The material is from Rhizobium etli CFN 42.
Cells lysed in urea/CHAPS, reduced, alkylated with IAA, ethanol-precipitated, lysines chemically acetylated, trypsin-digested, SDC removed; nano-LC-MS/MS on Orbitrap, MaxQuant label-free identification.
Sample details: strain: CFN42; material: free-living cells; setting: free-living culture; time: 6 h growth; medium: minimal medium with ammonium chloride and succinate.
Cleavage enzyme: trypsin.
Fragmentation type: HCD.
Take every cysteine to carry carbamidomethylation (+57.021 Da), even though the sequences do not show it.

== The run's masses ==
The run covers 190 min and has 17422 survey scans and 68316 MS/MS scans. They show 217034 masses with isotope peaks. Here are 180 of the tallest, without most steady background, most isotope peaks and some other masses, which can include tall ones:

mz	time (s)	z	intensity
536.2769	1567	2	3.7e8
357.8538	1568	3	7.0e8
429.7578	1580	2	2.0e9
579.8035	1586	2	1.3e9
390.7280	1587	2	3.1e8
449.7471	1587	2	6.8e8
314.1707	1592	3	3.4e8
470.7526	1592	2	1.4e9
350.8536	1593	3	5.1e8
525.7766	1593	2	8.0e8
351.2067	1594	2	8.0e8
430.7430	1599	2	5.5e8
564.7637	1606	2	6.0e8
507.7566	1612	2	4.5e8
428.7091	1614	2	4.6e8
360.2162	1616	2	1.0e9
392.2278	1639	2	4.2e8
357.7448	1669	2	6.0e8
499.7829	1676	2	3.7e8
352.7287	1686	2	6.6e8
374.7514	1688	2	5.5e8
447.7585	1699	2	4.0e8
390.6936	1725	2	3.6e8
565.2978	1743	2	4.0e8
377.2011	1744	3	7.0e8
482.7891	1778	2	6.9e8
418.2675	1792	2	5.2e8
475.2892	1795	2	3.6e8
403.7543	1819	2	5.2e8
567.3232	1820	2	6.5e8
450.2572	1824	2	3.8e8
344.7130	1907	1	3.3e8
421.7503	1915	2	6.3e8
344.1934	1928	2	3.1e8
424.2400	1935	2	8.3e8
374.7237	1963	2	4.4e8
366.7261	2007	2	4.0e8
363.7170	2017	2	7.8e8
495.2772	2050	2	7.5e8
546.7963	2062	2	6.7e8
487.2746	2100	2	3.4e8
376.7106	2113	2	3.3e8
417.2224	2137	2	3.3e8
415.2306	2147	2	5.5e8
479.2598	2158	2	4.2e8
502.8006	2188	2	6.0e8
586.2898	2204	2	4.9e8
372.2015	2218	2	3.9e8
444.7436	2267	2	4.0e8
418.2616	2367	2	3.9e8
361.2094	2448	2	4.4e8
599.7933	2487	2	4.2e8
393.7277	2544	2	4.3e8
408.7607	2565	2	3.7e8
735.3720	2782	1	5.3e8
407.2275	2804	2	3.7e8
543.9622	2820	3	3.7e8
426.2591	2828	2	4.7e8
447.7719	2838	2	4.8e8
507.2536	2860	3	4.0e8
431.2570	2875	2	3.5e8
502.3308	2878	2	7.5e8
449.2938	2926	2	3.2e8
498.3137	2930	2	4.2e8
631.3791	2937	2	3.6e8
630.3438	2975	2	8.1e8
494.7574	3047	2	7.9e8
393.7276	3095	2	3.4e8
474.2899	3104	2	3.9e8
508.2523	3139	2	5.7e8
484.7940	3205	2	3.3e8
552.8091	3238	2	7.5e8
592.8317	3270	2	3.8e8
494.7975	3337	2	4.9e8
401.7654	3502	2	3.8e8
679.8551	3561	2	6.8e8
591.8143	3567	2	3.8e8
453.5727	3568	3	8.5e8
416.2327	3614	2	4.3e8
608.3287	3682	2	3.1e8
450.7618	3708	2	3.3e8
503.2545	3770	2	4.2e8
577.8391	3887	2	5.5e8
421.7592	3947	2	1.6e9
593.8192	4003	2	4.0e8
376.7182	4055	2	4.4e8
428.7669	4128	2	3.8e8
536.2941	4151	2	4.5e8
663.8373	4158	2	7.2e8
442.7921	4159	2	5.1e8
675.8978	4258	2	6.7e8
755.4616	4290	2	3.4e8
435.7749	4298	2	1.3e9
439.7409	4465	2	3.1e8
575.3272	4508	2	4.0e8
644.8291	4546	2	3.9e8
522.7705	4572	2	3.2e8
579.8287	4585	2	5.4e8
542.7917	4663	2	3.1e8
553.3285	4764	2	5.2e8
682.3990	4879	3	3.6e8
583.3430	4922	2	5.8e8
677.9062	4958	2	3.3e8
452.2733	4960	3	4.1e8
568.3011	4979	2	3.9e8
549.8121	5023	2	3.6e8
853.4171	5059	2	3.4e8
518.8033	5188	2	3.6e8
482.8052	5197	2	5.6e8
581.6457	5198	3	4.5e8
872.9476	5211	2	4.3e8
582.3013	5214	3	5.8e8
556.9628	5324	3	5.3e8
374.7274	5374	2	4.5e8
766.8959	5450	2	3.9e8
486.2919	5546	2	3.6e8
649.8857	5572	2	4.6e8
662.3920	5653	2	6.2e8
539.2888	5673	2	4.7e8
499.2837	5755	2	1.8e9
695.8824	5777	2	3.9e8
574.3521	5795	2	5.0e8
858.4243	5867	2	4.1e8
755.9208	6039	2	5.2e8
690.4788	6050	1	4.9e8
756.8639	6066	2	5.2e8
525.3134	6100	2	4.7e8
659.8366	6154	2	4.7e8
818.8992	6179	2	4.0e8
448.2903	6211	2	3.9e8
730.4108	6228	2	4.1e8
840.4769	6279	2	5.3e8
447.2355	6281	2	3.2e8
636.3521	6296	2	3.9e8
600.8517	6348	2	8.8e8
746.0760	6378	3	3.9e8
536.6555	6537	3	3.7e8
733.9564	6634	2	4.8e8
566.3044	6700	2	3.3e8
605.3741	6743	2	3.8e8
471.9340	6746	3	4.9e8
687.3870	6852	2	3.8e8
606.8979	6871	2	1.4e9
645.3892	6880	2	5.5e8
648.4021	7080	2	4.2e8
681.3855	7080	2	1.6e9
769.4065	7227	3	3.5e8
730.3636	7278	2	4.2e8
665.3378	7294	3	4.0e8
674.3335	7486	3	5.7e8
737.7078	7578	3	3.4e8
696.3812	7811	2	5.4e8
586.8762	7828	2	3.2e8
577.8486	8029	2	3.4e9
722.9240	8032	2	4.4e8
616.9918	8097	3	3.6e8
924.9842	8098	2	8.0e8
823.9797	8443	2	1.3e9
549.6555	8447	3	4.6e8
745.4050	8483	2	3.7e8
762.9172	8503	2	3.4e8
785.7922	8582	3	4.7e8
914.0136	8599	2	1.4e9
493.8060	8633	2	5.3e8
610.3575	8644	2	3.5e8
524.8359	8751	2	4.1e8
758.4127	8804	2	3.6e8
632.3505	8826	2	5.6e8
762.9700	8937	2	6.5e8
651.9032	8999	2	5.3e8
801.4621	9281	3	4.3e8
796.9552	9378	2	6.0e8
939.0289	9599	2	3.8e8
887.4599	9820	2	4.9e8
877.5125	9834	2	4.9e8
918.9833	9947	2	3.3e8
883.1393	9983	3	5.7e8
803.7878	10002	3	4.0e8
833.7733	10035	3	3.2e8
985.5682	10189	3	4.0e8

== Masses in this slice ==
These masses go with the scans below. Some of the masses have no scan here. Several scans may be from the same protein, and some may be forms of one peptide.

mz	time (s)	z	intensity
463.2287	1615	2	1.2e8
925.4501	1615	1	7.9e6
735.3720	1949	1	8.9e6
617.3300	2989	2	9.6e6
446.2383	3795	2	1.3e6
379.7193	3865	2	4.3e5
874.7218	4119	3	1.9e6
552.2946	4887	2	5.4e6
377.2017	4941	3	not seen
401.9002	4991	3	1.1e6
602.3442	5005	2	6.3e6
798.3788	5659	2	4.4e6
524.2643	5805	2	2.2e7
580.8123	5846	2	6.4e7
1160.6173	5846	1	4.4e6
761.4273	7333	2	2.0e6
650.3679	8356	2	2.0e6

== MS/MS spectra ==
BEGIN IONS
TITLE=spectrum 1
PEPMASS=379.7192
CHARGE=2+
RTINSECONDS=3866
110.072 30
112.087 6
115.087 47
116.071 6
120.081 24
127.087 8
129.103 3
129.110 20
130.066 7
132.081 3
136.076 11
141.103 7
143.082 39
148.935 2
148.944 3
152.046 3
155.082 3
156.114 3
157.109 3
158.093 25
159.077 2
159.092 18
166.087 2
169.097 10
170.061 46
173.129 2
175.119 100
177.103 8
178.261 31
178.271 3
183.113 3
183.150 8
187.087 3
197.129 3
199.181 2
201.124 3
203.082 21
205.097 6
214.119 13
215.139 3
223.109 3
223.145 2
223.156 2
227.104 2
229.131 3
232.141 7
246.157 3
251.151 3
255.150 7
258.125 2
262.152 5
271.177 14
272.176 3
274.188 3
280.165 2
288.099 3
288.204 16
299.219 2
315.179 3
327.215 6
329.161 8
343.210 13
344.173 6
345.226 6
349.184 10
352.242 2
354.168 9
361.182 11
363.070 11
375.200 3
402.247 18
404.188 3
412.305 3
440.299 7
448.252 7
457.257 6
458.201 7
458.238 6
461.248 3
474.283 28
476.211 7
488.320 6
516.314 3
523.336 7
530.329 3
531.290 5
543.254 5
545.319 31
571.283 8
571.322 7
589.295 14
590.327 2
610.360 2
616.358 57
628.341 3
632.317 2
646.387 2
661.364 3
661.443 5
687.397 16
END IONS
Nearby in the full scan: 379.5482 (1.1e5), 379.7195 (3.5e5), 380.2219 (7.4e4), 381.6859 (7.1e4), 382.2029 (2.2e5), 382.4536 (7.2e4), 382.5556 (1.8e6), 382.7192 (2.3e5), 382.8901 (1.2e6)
First choice: AAAAWLR [0.99]
Fragment annotation: {"175.119": "y1", "288.204": "y2", "474.283": "y3", "545.319": "y4", "616.358": "y5", "687.397": "y6", "143.082": "b2", "214.119": "b3", "157.109": "y1-18", "158.093": "y1-17", "271.177": "y2-17", "457.257": "y3-17", "115.087": "a2", "258.125": "int. AW", "329.161": "int. AAW", "112.087": "imm. R-17", "159.092": "imm. W"}

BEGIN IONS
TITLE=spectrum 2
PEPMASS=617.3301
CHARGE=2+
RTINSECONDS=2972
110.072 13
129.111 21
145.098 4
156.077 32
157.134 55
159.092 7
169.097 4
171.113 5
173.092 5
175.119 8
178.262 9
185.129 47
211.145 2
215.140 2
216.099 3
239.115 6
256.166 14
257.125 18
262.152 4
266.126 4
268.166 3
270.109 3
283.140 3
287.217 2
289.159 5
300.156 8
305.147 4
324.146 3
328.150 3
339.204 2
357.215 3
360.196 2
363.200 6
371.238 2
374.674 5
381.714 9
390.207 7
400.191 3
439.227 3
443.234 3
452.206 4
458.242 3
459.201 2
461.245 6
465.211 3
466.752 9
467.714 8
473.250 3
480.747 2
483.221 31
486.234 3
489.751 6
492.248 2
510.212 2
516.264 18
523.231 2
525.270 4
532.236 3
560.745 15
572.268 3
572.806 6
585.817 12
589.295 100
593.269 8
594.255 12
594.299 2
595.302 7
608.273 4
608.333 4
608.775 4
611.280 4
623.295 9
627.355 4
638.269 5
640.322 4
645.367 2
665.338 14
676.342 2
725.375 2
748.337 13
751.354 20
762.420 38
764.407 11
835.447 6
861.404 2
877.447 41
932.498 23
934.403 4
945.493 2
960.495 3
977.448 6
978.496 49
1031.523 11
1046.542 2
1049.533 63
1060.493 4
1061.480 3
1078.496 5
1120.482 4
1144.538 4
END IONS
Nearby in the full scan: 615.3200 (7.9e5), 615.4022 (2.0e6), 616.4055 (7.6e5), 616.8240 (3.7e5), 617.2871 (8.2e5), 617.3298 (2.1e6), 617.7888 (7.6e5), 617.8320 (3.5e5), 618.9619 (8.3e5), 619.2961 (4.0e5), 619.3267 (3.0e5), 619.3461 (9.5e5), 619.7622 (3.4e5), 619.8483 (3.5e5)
First choice: unknown

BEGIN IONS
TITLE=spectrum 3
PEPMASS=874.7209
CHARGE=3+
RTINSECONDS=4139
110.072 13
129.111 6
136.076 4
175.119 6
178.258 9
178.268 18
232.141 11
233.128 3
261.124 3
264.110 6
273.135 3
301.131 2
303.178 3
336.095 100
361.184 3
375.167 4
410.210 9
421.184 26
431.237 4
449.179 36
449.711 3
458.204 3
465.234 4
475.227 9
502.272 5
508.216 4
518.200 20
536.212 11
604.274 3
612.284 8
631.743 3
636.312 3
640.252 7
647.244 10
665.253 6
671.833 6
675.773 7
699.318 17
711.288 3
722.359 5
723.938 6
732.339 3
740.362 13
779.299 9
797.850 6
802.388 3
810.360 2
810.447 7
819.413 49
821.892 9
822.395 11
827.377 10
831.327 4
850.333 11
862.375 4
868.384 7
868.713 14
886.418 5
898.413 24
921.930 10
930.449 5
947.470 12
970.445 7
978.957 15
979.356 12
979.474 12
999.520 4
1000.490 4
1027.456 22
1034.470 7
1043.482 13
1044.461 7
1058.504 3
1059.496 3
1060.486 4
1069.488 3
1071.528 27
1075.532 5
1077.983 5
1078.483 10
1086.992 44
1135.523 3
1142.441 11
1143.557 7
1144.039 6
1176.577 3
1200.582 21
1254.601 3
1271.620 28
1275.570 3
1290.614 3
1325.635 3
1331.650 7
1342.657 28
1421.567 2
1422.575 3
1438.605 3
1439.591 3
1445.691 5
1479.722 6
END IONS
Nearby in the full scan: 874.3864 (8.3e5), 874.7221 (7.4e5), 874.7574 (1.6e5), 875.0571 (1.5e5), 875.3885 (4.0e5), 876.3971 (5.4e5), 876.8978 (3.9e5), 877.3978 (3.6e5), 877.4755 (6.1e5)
First choice: AHGDLSEN[+0.9840]AEYHAAKEAQSHNEGR [0.65] or AHGDLSENAEYHAAKEAQSHNEGR isolated at M+1 [0.25]
Fragment annotation (best match): {"175.119": "y1", "232.141": "y2", "361.184": "y3", "475.227": "y4", "612.284": "y5", "699.318": "y6", "827.377": "y7", "898.413": "y8", "449.711": "y8^2+", "1027.456": "y9", "458.204": "y4-17", "868.713": "precursor-18^3+", "110.072": "imm. H", "136.076": "imm. Y"}

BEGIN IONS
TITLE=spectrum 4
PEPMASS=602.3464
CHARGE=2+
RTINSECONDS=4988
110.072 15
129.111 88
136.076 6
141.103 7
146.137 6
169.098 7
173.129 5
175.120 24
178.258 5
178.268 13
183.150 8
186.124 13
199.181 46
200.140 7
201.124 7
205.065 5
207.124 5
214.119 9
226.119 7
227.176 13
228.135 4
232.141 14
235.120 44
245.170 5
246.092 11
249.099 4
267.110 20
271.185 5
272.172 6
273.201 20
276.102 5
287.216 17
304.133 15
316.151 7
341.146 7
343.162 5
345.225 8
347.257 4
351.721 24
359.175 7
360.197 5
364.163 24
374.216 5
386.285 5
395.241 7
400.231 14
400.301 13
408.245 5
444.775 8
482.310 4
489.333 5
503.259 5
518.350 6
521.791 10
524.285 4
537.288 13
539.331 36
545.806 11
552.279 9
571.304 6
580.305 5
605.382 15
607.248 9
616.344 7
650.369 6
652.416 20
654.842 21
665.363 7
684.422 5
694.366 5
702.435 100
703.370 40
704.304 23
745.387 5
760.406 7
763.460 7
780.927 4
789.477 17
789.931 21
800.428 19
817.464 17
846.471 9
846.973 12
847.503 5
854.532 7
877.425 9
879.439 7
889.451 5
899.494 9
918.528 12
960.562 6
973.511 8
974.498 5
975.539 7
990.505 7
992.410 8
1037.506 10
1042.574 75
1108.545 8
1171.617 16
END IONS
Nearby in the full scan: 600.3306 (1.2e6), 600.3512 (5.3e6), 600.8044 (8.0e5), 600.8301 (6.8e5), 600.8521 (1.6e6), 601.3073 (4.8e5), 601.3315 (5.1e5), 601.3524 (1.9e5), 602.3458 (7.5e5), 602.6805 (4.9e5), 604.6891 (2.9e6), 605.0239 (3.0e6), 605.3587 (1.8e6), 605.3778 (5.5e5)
First choice: ISDVHLGPLPR [0.99]
Fragment annotation: {"175.120": "y1", "272.172": "y2", "482.310": "y4", "539.331": "y5", "652.416": "y6", "789.477": "y7", "395.241": "y7^2+", "444.775": "y8^2+", "545.806": "y10^2+", "201.124": "b2", "316.151": "b3", "552.279": "b5", "665.363": "b6", "537.288": "y10-17^2+", "173.129": "a2", "524.285": "a5", "110.072": "imm. H"}

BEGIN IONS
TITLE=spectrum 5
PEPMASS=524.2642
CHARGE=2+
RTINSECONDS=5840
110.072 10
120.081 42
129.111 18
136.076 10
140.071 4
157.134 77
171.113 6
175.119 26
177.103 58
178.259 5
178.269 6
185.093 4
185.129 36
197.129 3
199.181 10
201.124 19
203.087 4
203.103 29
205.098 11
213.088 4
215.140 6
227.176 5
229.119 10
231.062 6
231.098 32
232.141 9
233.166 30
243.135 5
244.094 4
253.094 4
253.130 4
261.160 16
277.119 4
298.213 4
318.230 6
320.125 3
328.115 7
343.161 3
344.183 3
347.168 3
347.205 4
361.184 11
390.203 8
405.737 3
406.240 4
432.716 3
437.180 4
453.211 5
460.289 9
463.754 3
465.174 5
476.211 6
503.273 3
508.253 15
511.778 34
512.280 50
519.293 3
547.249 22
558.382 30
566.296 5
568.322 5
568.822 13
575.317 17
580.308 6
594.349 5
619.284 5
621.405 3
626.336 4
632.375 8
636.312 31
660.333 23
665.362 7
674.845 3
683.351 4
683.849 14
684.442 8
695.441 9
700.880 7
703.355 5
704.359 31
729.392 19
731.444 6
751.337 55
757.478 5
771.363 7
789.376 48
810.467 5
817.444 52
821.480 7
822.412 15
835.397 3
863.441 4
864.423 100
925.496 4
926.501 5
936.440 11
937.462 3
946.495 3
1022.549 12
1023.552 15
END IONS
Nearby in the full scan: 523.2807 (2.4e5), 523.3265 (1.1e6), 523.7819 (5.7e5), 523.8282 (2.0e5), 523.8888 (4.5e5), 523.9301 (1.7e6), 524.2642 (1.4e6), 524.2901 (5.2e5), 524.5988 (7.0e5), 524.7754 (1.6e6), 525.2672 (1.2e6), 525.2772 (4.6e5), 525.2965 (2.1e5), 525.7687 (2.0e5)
First choice: TELEDLTAR [0.90]
Fragment annotation: {"175.119": "y1", "347.205": "y3", "460.289": "y4", "575.317": "y5", "704.359": "y6", "817.444": "y7", "946.495": "y8", "231.098": "b2", "344.183": "b3", "213.088": "b2-18", "203.103": "a2"}

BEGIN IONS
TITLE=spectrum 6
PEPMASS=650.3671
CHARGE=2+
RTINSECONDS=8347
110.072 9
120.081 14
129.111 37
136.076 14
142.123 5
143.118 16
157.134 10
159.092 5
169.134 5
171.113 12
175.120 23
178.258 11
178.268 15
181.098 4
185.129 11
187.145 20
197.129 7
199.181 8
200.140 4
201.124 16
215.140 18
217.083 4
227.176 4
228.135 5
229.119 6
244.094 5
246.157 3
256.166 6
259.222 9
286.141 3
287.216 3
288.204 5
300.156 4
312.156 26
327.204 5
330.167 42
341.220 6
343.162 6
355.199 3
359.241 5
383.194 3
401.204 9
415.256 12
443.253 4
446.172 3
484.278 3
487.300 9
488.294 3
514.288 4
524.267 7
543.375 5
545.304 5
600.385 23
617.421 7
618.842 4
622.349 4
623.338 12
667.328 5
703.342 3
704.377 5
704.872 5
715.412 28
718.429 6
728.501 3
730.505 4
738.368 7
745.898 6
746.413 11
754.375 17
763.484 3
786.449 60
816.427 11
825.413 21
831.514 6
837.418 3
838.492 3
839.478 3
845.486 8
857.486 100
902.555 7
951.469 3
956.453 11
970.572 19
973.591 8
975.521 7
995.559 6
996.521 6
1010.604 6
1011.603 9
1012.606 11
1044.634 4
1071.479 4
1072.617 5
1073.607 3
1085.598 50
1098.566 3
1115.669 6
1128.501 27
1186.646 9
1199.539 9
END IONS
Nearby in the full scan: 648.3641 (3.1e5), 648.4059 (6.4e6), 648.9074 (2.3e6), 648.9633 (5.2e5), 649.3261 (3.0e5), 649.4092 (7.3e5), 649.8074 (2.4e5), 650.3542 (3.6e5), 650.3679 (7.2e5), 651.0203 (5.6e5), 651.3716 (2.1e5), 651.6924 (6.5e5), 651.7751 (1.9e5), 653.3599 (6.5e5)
First choice: LTDIAADIQALR [0.99]
Fragment annotation: {"175.120": "y1", "288.204": "y2", "359.241": "y3", "487.300": "y4", "600.385": "y5", "715.412": "y6", "786.449": "y7", "857.486": "y8", "970.572": "y9", "1085.598": "y10", "1186.646": "y11", "215.140": "b2", "330.167": "b3", "443.253": "b4", "514.288": "b5", "839.478": "y8-18", "197.129": "b2-18", "312.156": "b3-18", "187.145": "a2", "415.256": "a4", "157.134": "int. IA-28", "185.129": "int. IA", "201.124": "int. DI-28", "217.083": "int. TD", "229.119": "int. DI", "256.166": "int. IAA", "300.156": "int. DIA", "401.204": "int. TDIA"}

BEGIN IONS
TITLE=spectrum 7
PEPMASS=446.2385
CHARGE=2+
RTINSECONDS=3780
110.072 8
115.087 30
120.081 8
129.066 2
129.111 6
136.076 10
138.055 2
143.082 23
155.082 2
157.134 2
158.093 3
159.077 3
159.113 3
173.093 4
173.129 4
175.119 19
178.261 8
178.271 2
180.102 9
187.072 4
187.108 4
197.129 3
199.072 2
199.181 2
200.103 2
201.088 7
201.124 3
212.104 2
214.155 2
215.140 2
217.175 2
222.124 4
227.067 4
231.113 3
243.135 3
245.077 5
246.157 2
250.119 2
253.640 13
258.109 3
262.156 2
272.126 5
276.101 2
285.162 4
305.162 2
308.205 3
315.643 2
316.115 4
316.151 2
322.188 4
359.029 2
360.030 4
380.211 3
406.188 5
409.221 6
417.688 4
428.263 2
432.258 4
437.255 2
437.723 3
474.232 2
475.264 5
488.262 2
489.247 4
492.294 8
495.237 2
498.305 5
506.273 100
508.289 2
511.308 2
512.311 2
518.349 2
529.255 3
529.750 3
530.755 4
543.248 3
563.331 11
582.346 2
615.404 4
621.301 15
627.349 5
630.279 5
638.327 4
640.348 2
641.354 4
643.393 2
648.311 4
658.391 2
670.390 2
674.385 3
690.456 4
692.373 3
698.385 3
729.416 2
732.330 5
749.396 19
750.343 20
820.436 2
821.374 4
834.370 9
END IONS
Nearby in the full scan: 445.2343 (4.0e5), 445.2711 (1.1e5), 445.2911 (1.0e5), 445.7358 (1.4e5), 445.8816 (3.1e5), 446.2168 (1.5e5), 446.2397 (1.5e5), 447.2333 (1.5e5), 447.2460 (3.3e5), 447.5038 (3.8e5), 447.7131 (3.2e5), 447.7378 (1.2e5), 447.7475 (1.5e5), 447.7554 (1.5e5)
First choice: AAGEAGLFR [0.99]
Fragment annotation: {"175.119": "y1", "322.188": "y2", "492.294": "y4", "563.331": "y5", "692.373": "y6", "749.396": "y7", "820.436": "y8", "143.082": "b2", "200.103": "b3", "158.093": "y1-17", "305.162": "y2-17", "475.264": "y4-17", "115.087": "a2", "437.723": "precursor-17^2+", "258.109": "int. AGE", "120.081": "imm. F"}
Another precursor seems to contribute: IM[+15.9949]QLGFSHACR [z=3] - y3 406.188, y4 543.248, y5 630.279, y7 834.370

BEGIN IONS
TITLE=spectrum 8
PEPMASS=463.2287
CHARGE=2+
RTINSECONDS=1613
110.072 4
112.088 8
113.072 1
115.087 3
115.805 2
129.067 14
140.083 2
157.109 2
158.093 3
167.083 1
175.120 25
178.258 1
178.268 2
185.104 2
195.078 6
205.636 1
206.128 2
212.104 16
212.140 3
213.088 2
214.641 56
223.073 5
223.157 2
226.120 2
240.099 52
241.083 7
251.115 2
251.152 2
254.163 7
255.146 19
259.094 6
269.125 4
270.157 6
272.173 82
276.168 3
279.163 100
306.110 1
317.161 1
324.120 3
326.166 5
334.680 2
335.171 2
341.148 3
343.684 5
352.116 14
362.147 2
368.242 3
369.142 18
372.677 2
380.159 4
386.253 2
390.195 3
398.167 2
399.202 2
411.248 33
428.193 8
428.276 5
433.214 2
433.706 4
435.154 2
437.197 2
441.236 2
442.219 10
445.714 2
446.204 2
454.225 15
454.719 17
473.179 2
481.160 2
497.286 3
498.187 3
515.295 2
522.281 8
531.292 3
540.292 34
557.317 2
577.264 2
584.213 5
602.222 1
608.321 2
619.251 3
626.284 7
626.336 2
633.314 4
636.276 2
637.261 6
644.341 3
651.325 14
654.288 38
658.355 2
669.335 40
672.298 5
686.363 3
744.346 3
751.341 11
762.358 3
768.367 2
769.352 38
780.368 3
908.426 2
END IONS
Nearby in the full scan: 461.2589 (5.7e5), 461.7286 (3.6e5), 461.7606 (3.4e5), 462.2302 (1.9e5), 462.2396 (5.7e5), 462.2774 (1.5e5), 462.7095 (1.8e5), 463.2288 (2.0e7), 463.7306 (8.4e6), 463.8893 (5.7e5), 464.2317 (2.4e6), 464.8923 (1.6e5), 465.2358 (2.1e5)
First choice: [-17.0265]-QQEERPR [0.99]
Fragment annotation: {"175.120": "y1", "272.173": "y2", "428.276": "y3", "557.317": "y4", "279.163": "y4^2+", "686.363": "y5", "343.684": "y5^2+", "240.099": "b2", "369.142": "b3", "498.187": "b4", "654.288": "b5", "751.341": "b6", "157.109": "y1-18", "158.093": "y1-17", "254.163": "y2-18", "255.146": "y2-17", "411.248": "y3-17", "540.292": "y4-17", "270.157": "y4-18^2+", "669.335": "y5-17", "334.680": "y5-18^2+", "335.171": "y5-17^2+", "399.202": "y6-17^2+", "223.073": "b2-17", "352.116": "b3-17", "481.160": "b4-17", "636.276": "b5-18", "637.261": "b5-17", "212.104": "a2", "341.148": "a3", "454.225": "precursor-18^2+", "454.719": "precursor-17^2+", "241.083": "int. EE-18", "259.094": "int. EE", "112.088": "imm. R-17"}

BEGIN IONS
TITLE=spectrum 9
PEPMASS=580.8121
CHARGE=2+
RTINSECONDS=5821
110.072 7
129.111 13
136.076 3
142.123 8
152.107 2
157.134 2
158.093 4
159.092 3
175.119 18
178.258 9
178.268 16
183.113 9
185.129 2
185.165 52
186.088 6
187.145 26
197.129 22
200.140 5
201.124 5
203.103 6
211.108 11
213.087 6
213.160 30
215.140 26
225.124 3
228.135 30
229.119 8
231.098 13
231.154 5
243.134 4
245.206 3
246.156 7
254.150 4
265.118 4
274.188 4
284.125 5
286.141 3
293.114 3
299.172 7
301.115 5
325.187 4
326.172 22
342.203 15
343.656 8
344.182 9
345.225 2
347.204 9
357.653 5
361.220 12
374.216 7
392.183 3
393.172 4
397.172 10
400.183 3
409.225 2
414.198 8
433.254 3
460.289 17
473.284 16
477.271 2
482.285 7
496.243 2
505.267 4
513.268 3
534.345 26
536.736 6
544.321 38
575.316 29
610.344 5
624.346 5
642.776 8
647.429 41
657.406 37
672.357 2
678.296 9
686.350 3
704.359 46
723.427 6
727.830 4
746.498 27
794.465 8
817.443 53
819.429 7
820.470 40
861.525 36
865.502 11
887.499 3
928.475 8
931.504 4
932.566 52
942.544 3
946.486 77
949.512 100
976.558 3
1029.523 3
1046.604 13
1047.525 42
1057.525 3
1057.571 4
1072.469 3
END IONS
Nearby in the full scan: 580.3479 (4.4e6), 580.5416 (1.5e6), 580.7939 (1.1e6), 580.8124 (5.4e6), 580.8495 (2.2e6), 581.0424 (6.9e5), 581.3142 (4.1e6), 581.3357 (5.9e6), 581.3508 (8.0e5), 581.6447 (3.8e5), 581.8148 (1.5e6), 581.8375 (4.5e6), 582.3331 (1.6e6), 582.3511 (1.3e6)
Against scan 5, the neutral mass is about 113.10 Da heavier. The peaks in common include that scan's y1, y3, y4, y5, y6, y7 and y8.
First choice: ITELEDLTAR [0.99]
Fragment annotation: {"175.119": "y1", "246.156": "y2", "347.204": "y3", "460.289": "y4", "575.316": "y5", "704.359": "y6", "817.443": "y7", "409.225": "y7^2+", "946.486": "y8", "1047.525": "y9", "215.140": "b2", "344.182": "b3", "158.093": "y1-17", "686.350": "y6-18", "928.475": "y8-18", "1029.523": "y9-18", "197.129": "b2-18", "326.172": "b3-18", "187.145": "a2"}

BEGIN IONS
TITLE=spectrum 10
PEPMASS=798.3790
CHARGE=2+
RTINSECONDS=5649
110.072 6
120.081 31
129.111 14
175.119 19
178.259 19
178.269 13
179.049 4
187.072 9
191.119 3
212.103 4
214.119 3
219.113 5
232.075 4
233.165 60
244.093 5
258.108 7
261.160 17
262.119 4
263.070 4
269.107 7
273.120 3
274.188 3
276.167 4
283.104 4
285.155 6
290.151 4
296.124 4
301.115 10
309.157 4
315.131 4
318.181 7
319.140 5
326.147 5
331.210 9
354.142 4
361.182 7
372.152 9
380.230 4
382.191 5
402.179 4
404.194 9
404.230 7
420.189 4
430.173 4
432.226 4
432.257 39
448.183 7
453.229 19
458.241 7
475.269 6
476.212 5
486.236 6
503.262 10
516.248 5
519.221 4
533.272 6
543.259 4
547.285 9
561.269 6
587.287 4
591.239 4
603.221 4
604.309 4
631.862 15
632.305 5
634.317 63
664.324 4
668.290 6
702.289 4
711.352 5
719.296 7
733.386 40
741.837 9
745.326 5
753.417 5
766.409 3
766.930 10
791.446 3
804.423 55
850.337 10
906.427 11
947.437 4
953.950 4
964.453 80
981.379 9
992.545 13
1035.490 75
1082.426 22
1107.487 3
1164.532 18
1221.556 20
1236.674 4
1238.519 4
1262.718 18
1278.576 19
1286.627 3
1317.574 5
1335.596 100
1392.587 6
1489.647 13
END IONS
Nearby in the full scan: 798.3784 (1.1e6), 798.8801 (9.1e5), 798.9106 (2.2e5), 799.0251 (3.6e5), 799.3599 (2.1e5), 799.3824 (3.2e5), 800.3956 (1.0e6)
First choice: LFGGGEACAVSDTGVR [0.99]
Fragment annotation: {"175.119": "y1", "274.188": "y2", "331.210": "y3", "432.257": "y4", "547.285": "y5", "634.317": "y6", "733.386": "y7", "804.423": "y8", "964.453": "y9", "1035.490": "y10", "1164.532": "y11", "1221.556": "y12", "1278.576": "y13", "1335.596": "y14", "741.837": "y15^2+", "261.160": "b2", "318.181": "b3", "432.226": "b5", "561.269": "b6", "632.305": "b7", "543.259": "b6-18", "233.165": "a2", "404.230": "a5", "533.272": "a6", "604.309": "a7", "187.072": "int. GE", "232.075": "int. AC", "244.093": "int. GGE", "258.108": "int. GEA", "262.119": "int. FGG", "301.115": "int. GGGE", "315.131": "int. GGEA", "319.140": "int. FGGG", "402.179": "int. ACAV", "120.081": "imm. F"}

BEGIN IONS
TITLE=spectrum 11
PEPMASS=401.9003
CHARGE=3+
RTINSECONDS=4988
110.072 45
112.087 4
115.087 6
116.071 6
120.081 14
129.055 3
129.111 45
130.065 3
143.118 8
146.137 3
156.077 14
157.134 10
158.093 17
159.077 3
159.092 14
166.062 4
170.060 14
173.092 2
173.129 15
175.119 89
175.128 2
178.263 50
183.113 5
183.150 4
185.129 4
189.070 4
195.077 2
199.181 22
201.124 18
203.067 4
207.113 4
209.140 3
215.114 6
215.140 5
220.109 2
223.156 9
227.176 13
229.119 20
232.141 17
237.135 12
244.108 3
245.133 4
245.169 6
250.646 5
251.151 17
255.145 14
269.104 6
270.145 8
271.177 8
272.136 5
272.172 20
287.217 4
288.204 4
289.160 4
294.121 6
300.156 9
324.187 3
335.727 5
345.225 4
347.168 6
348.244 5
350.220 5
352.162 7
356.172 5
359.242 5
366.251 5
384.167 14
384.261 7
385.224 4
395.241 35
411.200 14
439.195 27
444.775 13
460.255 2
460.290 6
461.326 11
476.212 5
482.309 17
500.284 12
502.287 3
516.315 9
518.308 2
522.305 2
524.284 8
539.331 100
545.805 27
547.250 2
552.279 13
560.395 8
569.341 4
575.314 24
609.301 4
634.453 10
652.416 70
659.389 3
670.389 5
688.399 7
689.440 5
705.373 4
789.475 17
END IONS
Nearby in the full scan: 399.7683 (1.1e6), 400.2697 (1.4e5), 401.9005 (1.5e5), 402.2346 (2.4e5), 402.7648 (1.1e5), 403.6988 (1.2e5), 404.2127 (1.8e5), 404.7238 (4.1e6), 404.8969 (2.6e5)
Same neutral mass as scan 4, at another charge and at about the same time. Recurring here: scan 4's y2, y4, y5, y6, y7, y7^2+, y8^2+ and y10^2+.
First choice: ISDVHLGPLPR [0.99]
Fragment annotation: {"175.119": "y1", "272.172": "y2", "482.309": "y4", "539.331": "y5", "652.416": "y6", "789.475": "y7", "395.241": "y7^2+", "444.775": "y8^2+", "502.287": "y9^2+", "545.805": "y10^2+", "201.124": "b2", "552.279": "b5", "158.093": "y1-17", "255.145": "y2-17", "522.305": "y5-17", "183.113": "b2-18", "173.129": "a2", "524.284": "a5", "203.067": "int. SD", "209.140": "int. VH-28", "223.156": "int. HL-28", "237.135": "int. VH", "251.151": "int. HL", "350.220": "int. VHL", "352.162": "int. DVH", "439.195": "int. SDVH", "110.072": "imm. H", "112.087": "imm. R-17"}

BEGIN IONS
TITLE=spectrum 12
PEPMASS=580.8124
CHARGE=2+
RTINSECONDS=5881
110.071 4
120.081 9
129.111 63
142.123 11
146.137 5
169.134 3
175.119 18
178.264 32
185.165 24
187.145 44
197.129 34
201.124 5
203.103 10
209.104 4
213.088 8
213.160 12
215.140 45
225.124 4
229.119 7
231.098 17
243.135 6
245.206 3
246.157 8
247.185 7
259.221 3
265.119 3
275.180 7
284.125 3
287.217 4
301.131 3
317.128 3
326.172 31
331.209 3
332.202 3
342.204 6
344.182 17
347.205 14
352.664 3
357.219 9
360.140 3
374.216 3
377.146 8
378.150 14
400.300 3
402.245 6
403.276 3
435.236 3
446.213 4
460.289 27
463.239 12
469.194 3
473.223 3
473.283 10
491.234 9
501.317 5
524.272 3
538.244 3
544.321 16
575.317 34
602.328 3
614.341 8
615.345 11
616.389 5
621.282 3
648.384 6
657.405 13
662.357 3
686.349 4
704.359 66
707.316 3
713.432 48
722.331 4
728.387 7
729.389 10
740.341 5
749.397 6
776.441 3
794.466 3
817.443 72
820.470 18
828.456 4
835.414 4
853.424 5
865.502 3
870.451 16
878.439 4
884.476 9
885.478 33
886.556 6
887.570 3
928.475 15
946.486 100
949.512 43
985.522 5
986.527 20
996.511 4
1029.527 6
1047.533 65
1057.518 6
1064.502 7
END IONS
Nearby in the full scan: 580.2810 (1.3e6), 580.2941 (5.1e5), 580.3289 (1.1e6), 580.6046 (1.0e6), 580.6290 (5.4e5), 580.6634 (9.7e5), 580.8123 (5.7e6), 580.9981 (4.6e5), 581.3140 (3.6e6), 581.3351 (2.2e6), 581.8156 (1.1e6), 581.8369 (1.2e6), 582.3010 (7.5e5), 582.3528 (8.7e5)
Same precursor as scan 9. The peaks in common include scan 9's y2, y3, y4, y5, y6, y7, y8 and y9.
First choice: ITELEDLTAR [0.99]
Fragment annotation: {"175.119": "y1", "246.157": "y2", "347.205": "y3", "460.289": "y4", "575.317": "y5", "704.359": "y6", "817.443": "y7", "946.486": "y8", "1047.533": "y9", "524.272": "y9^2+", "215.140": "b2", "344.182": "b3", "686.349": "y6-18", "928.475": "y8-18", "1029.527": "y9-18", "197.129": "b2-18", "326.172": "b3-18", "187.145": "a2", "201.124": "int. DL-28", "203.103": "int. TE-28", "213.088": "int. TE-18", "225.124": "int. EL-18", "229.119": "int. DL", "231.098": "int. TE", "243.135": "int. EL", "473.223": "int. TELE"}

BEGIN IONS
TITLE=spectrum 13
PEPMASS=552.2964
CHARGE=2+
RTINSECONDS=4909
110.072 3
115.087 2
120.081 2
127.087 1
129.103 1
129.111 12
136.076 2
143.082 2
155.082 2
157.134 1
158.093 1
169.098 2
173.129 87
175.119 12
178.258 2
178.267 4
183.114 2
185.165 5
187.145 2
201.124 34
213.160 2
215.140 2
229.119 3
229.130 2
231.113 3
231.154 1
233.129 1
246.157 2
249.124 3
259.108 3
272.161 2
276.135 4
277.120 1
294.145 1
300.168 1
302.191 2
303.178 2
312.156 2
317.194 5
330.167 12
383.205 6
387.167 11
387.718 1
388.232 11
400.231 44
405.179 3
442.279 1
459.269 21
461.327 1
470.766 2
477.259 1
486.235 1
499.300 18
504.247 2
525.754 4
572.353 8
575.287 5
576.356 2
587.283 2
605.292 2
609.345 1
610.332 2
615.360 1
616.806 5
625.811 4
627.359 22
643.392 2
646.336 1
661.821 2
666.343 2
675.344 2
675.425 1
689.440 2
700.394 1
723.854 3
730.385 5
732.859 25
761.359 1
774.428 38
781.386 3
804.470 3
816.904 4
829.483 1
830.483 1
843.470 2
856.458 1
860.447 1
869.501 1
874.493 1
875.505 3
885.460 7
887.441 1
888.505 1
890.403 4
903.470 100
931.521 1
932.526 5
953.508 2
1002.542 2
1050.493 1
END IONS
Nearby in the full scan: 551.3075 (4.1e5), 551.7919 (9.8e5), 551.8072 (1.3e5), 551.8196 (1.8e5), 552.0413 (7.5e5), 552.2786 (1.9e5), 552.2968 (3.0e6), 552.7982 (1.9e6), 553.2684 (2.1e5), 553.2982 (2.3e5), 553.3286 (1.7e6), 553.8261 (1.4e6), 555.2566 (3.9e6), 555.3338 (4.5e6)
First choice: TVEFQVPQR [0.99]
Fragment annotation: {"175.119": "y1", "303.178": "y2", "400.231": "y3", "499.300": "y4", "627.359": "y5", "774.428": "y6", "387.718": "y6^2+", "903.470": "y7", "1002.542": "y8", "201.124": "b2", "330.167": "b3", "605.292": "b5", "158.093": "y1-17", "383.205": "y3-17", "610.332": "y5-17", "885.460": "y7-18", "183.114": "b2-18", "312.156": "b3-18", "587.283": "b5-18", "173.129": "a2", "229.119": "int. VE", "249.124": "int. EF-28", "259.108": "int. EF-18", "276.135": "int. FQ", "277.120": "int. EF", "387.167": "int. EFQ-18", "405.179": "int. EFQ", "504.247": "int. VEFQ", "120.081": "imm. F"}
Another precursor seems to contribute: AALEENRHEVTVDPAIAAAAR [z=4] - b2 143.082, y2 246.157, y3 317.194, y4 388.232, y5 459.269, y6 572.353, y7 643.392, b9 1050.493

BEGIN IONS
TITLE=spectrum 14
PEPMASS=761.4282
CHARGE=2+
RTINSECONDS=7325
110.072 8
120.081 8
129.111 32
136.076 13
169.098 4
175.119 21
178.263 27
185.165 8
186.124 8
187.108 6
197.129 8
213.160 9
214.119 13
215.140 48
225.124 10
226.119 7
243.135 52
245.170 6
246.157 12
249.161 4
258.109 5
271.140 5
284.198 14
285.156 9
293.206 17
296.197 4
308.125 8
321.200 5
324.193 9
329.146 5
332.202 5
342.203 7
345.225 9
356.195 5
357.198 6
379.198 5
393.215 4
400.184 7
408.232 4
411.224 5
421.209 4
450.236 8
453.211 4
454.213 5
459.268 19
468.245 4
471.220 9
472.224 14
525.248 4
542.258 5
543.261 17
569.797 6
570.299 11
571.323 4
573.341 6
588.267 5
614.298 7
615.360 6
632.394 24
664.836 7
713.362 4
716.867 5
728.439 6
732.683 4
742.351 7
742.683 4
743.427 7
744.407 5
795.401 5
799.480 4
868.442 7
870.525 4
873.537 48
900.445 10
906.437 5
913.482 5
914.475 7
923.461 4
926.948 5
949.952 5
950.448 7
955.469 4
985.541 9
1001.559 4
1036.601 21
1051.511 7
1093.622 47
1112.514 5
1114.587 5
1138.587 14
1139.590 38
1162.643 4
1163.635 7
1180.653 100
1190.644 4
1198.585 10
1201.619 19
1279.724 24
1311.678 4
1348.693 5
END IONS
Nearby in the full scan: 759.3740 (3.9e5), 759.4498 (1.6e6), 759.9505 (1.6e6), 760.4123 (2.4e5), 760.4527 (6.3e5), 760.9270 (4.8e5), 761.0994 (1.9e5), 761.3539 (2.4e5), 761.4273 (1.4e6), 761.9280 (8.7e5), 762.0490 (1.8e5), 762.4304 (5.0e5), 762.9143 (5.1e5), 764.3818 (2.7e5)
First choice: no confident match

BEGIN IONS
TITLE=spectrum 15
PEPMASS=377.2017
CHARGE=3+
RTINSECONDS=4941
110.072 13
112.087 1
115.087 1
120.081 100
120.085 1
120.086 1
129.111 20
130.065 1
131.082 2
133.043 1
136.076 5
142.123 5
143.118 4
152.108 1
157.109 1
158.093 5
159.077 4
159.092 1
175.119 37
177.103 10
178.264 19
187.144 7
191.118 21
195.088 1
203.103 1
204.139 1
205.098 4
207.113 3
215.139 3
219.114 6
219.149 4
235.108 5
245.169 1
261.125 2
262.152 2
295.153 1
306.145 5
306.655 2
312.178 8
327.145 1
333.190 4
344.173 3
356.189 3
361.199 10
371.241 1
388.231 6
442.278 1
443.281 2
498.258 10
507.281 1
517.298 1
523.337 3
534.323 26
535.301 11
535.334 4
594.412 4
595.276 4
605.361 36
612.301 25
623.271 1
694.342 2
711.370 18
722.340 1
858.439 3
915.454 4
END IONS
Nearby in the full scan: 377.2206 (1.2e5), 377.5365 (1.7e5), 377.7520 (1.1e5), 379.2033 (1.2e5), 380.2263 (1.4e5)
First choice: ITGFVNWHR [0.99]
Fragment annotation: {"175.119": "y1", "312.178": "y2", "498.258": "y3", "612.301": "y4", "306.655": "y4^2+", "711.370": "y5", "356.189": "y5^2+", "858.439": "y6", "915.454": "y7", "215.139": "b2", "157.109": "y1-18", "158.093": "y1-17", "295.153": "y2-17", "595.276": "y4-17", "694.342": "y5-17", "187.144": "a2", "131.082": "int. TG-28", "159.077": "int. TG", "177.103": "int. GF-28", "205.098": "int. GF", "306.145": "int. TGF", "110.072": "imm. H", "112.087": "imm. R-17", "120.081": "imm. F", "159.092": "imm. W"}

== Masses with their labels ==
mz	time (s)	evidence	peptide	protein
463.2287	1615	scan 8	[-17.0265]-QQEERPR	greA
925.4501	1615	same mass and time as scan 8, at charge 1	[-17.0265]-QQEERPR	greA
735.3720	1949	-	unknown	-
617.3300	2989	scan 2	unknown	-
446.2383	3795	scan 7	AAGEAGLFR	Phosphatase protein (Q2K5Q6)
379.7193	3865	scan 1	AAAAWLR	Phosphatase protein (Q2K5Q6)
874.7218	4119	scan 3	AHGDLSEN[+0.9840]AEYHAAKEAQSHNEGR (uncertain)	greA
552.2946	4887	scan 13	TVEFQVPQR	cobF
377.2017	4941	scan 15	ITGFVNWHR	Phosphatase protein (Q2K5Q6)
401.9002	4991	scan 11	ISDVHLGPLPR	Phosphatase protein (Q2K5Q6)
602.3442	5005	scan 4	ISDVHLGPLPR	Phosphatase protein (Q2K5Q6)
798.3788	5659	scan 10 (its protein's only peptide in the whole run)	LFGGGEACAVSDTGVR	Hypothetical conserved protein (Q2K3V7) (rests on one peptide)
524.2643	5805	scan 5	TELEDLTAR	greA
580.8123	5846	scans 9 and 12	ITELEDLTAR	greA
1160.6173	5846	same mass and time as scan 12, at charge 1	ITELEDLTAR	greA
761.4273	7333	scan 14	unknown	-
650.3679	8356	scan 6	LTDIAADIQALR	cobF

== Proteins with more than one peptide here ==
- Scans 1, 4, 7, 11 and 15: 4 peptides of Phosphatase protein (RHE_CH03063, Q2K5Q6). These scans cover residues 17-27, 38-46, 89-95 and 188-196 of its 312 residues.
- Scans 3, 5, 8, 9 and 12: 4 peptides of Transcription elongation factor GreA (greA, Q2K600). These scans cover residues 23-29 and 39-72 of its 158 residues.
- Scans 6 and 13: 2 peptides of Precorrin-6A synthase [deacetylating] (cobF, Q2JZZ3). These scans cover residues 62-70 and 219-230 of its 254 residues.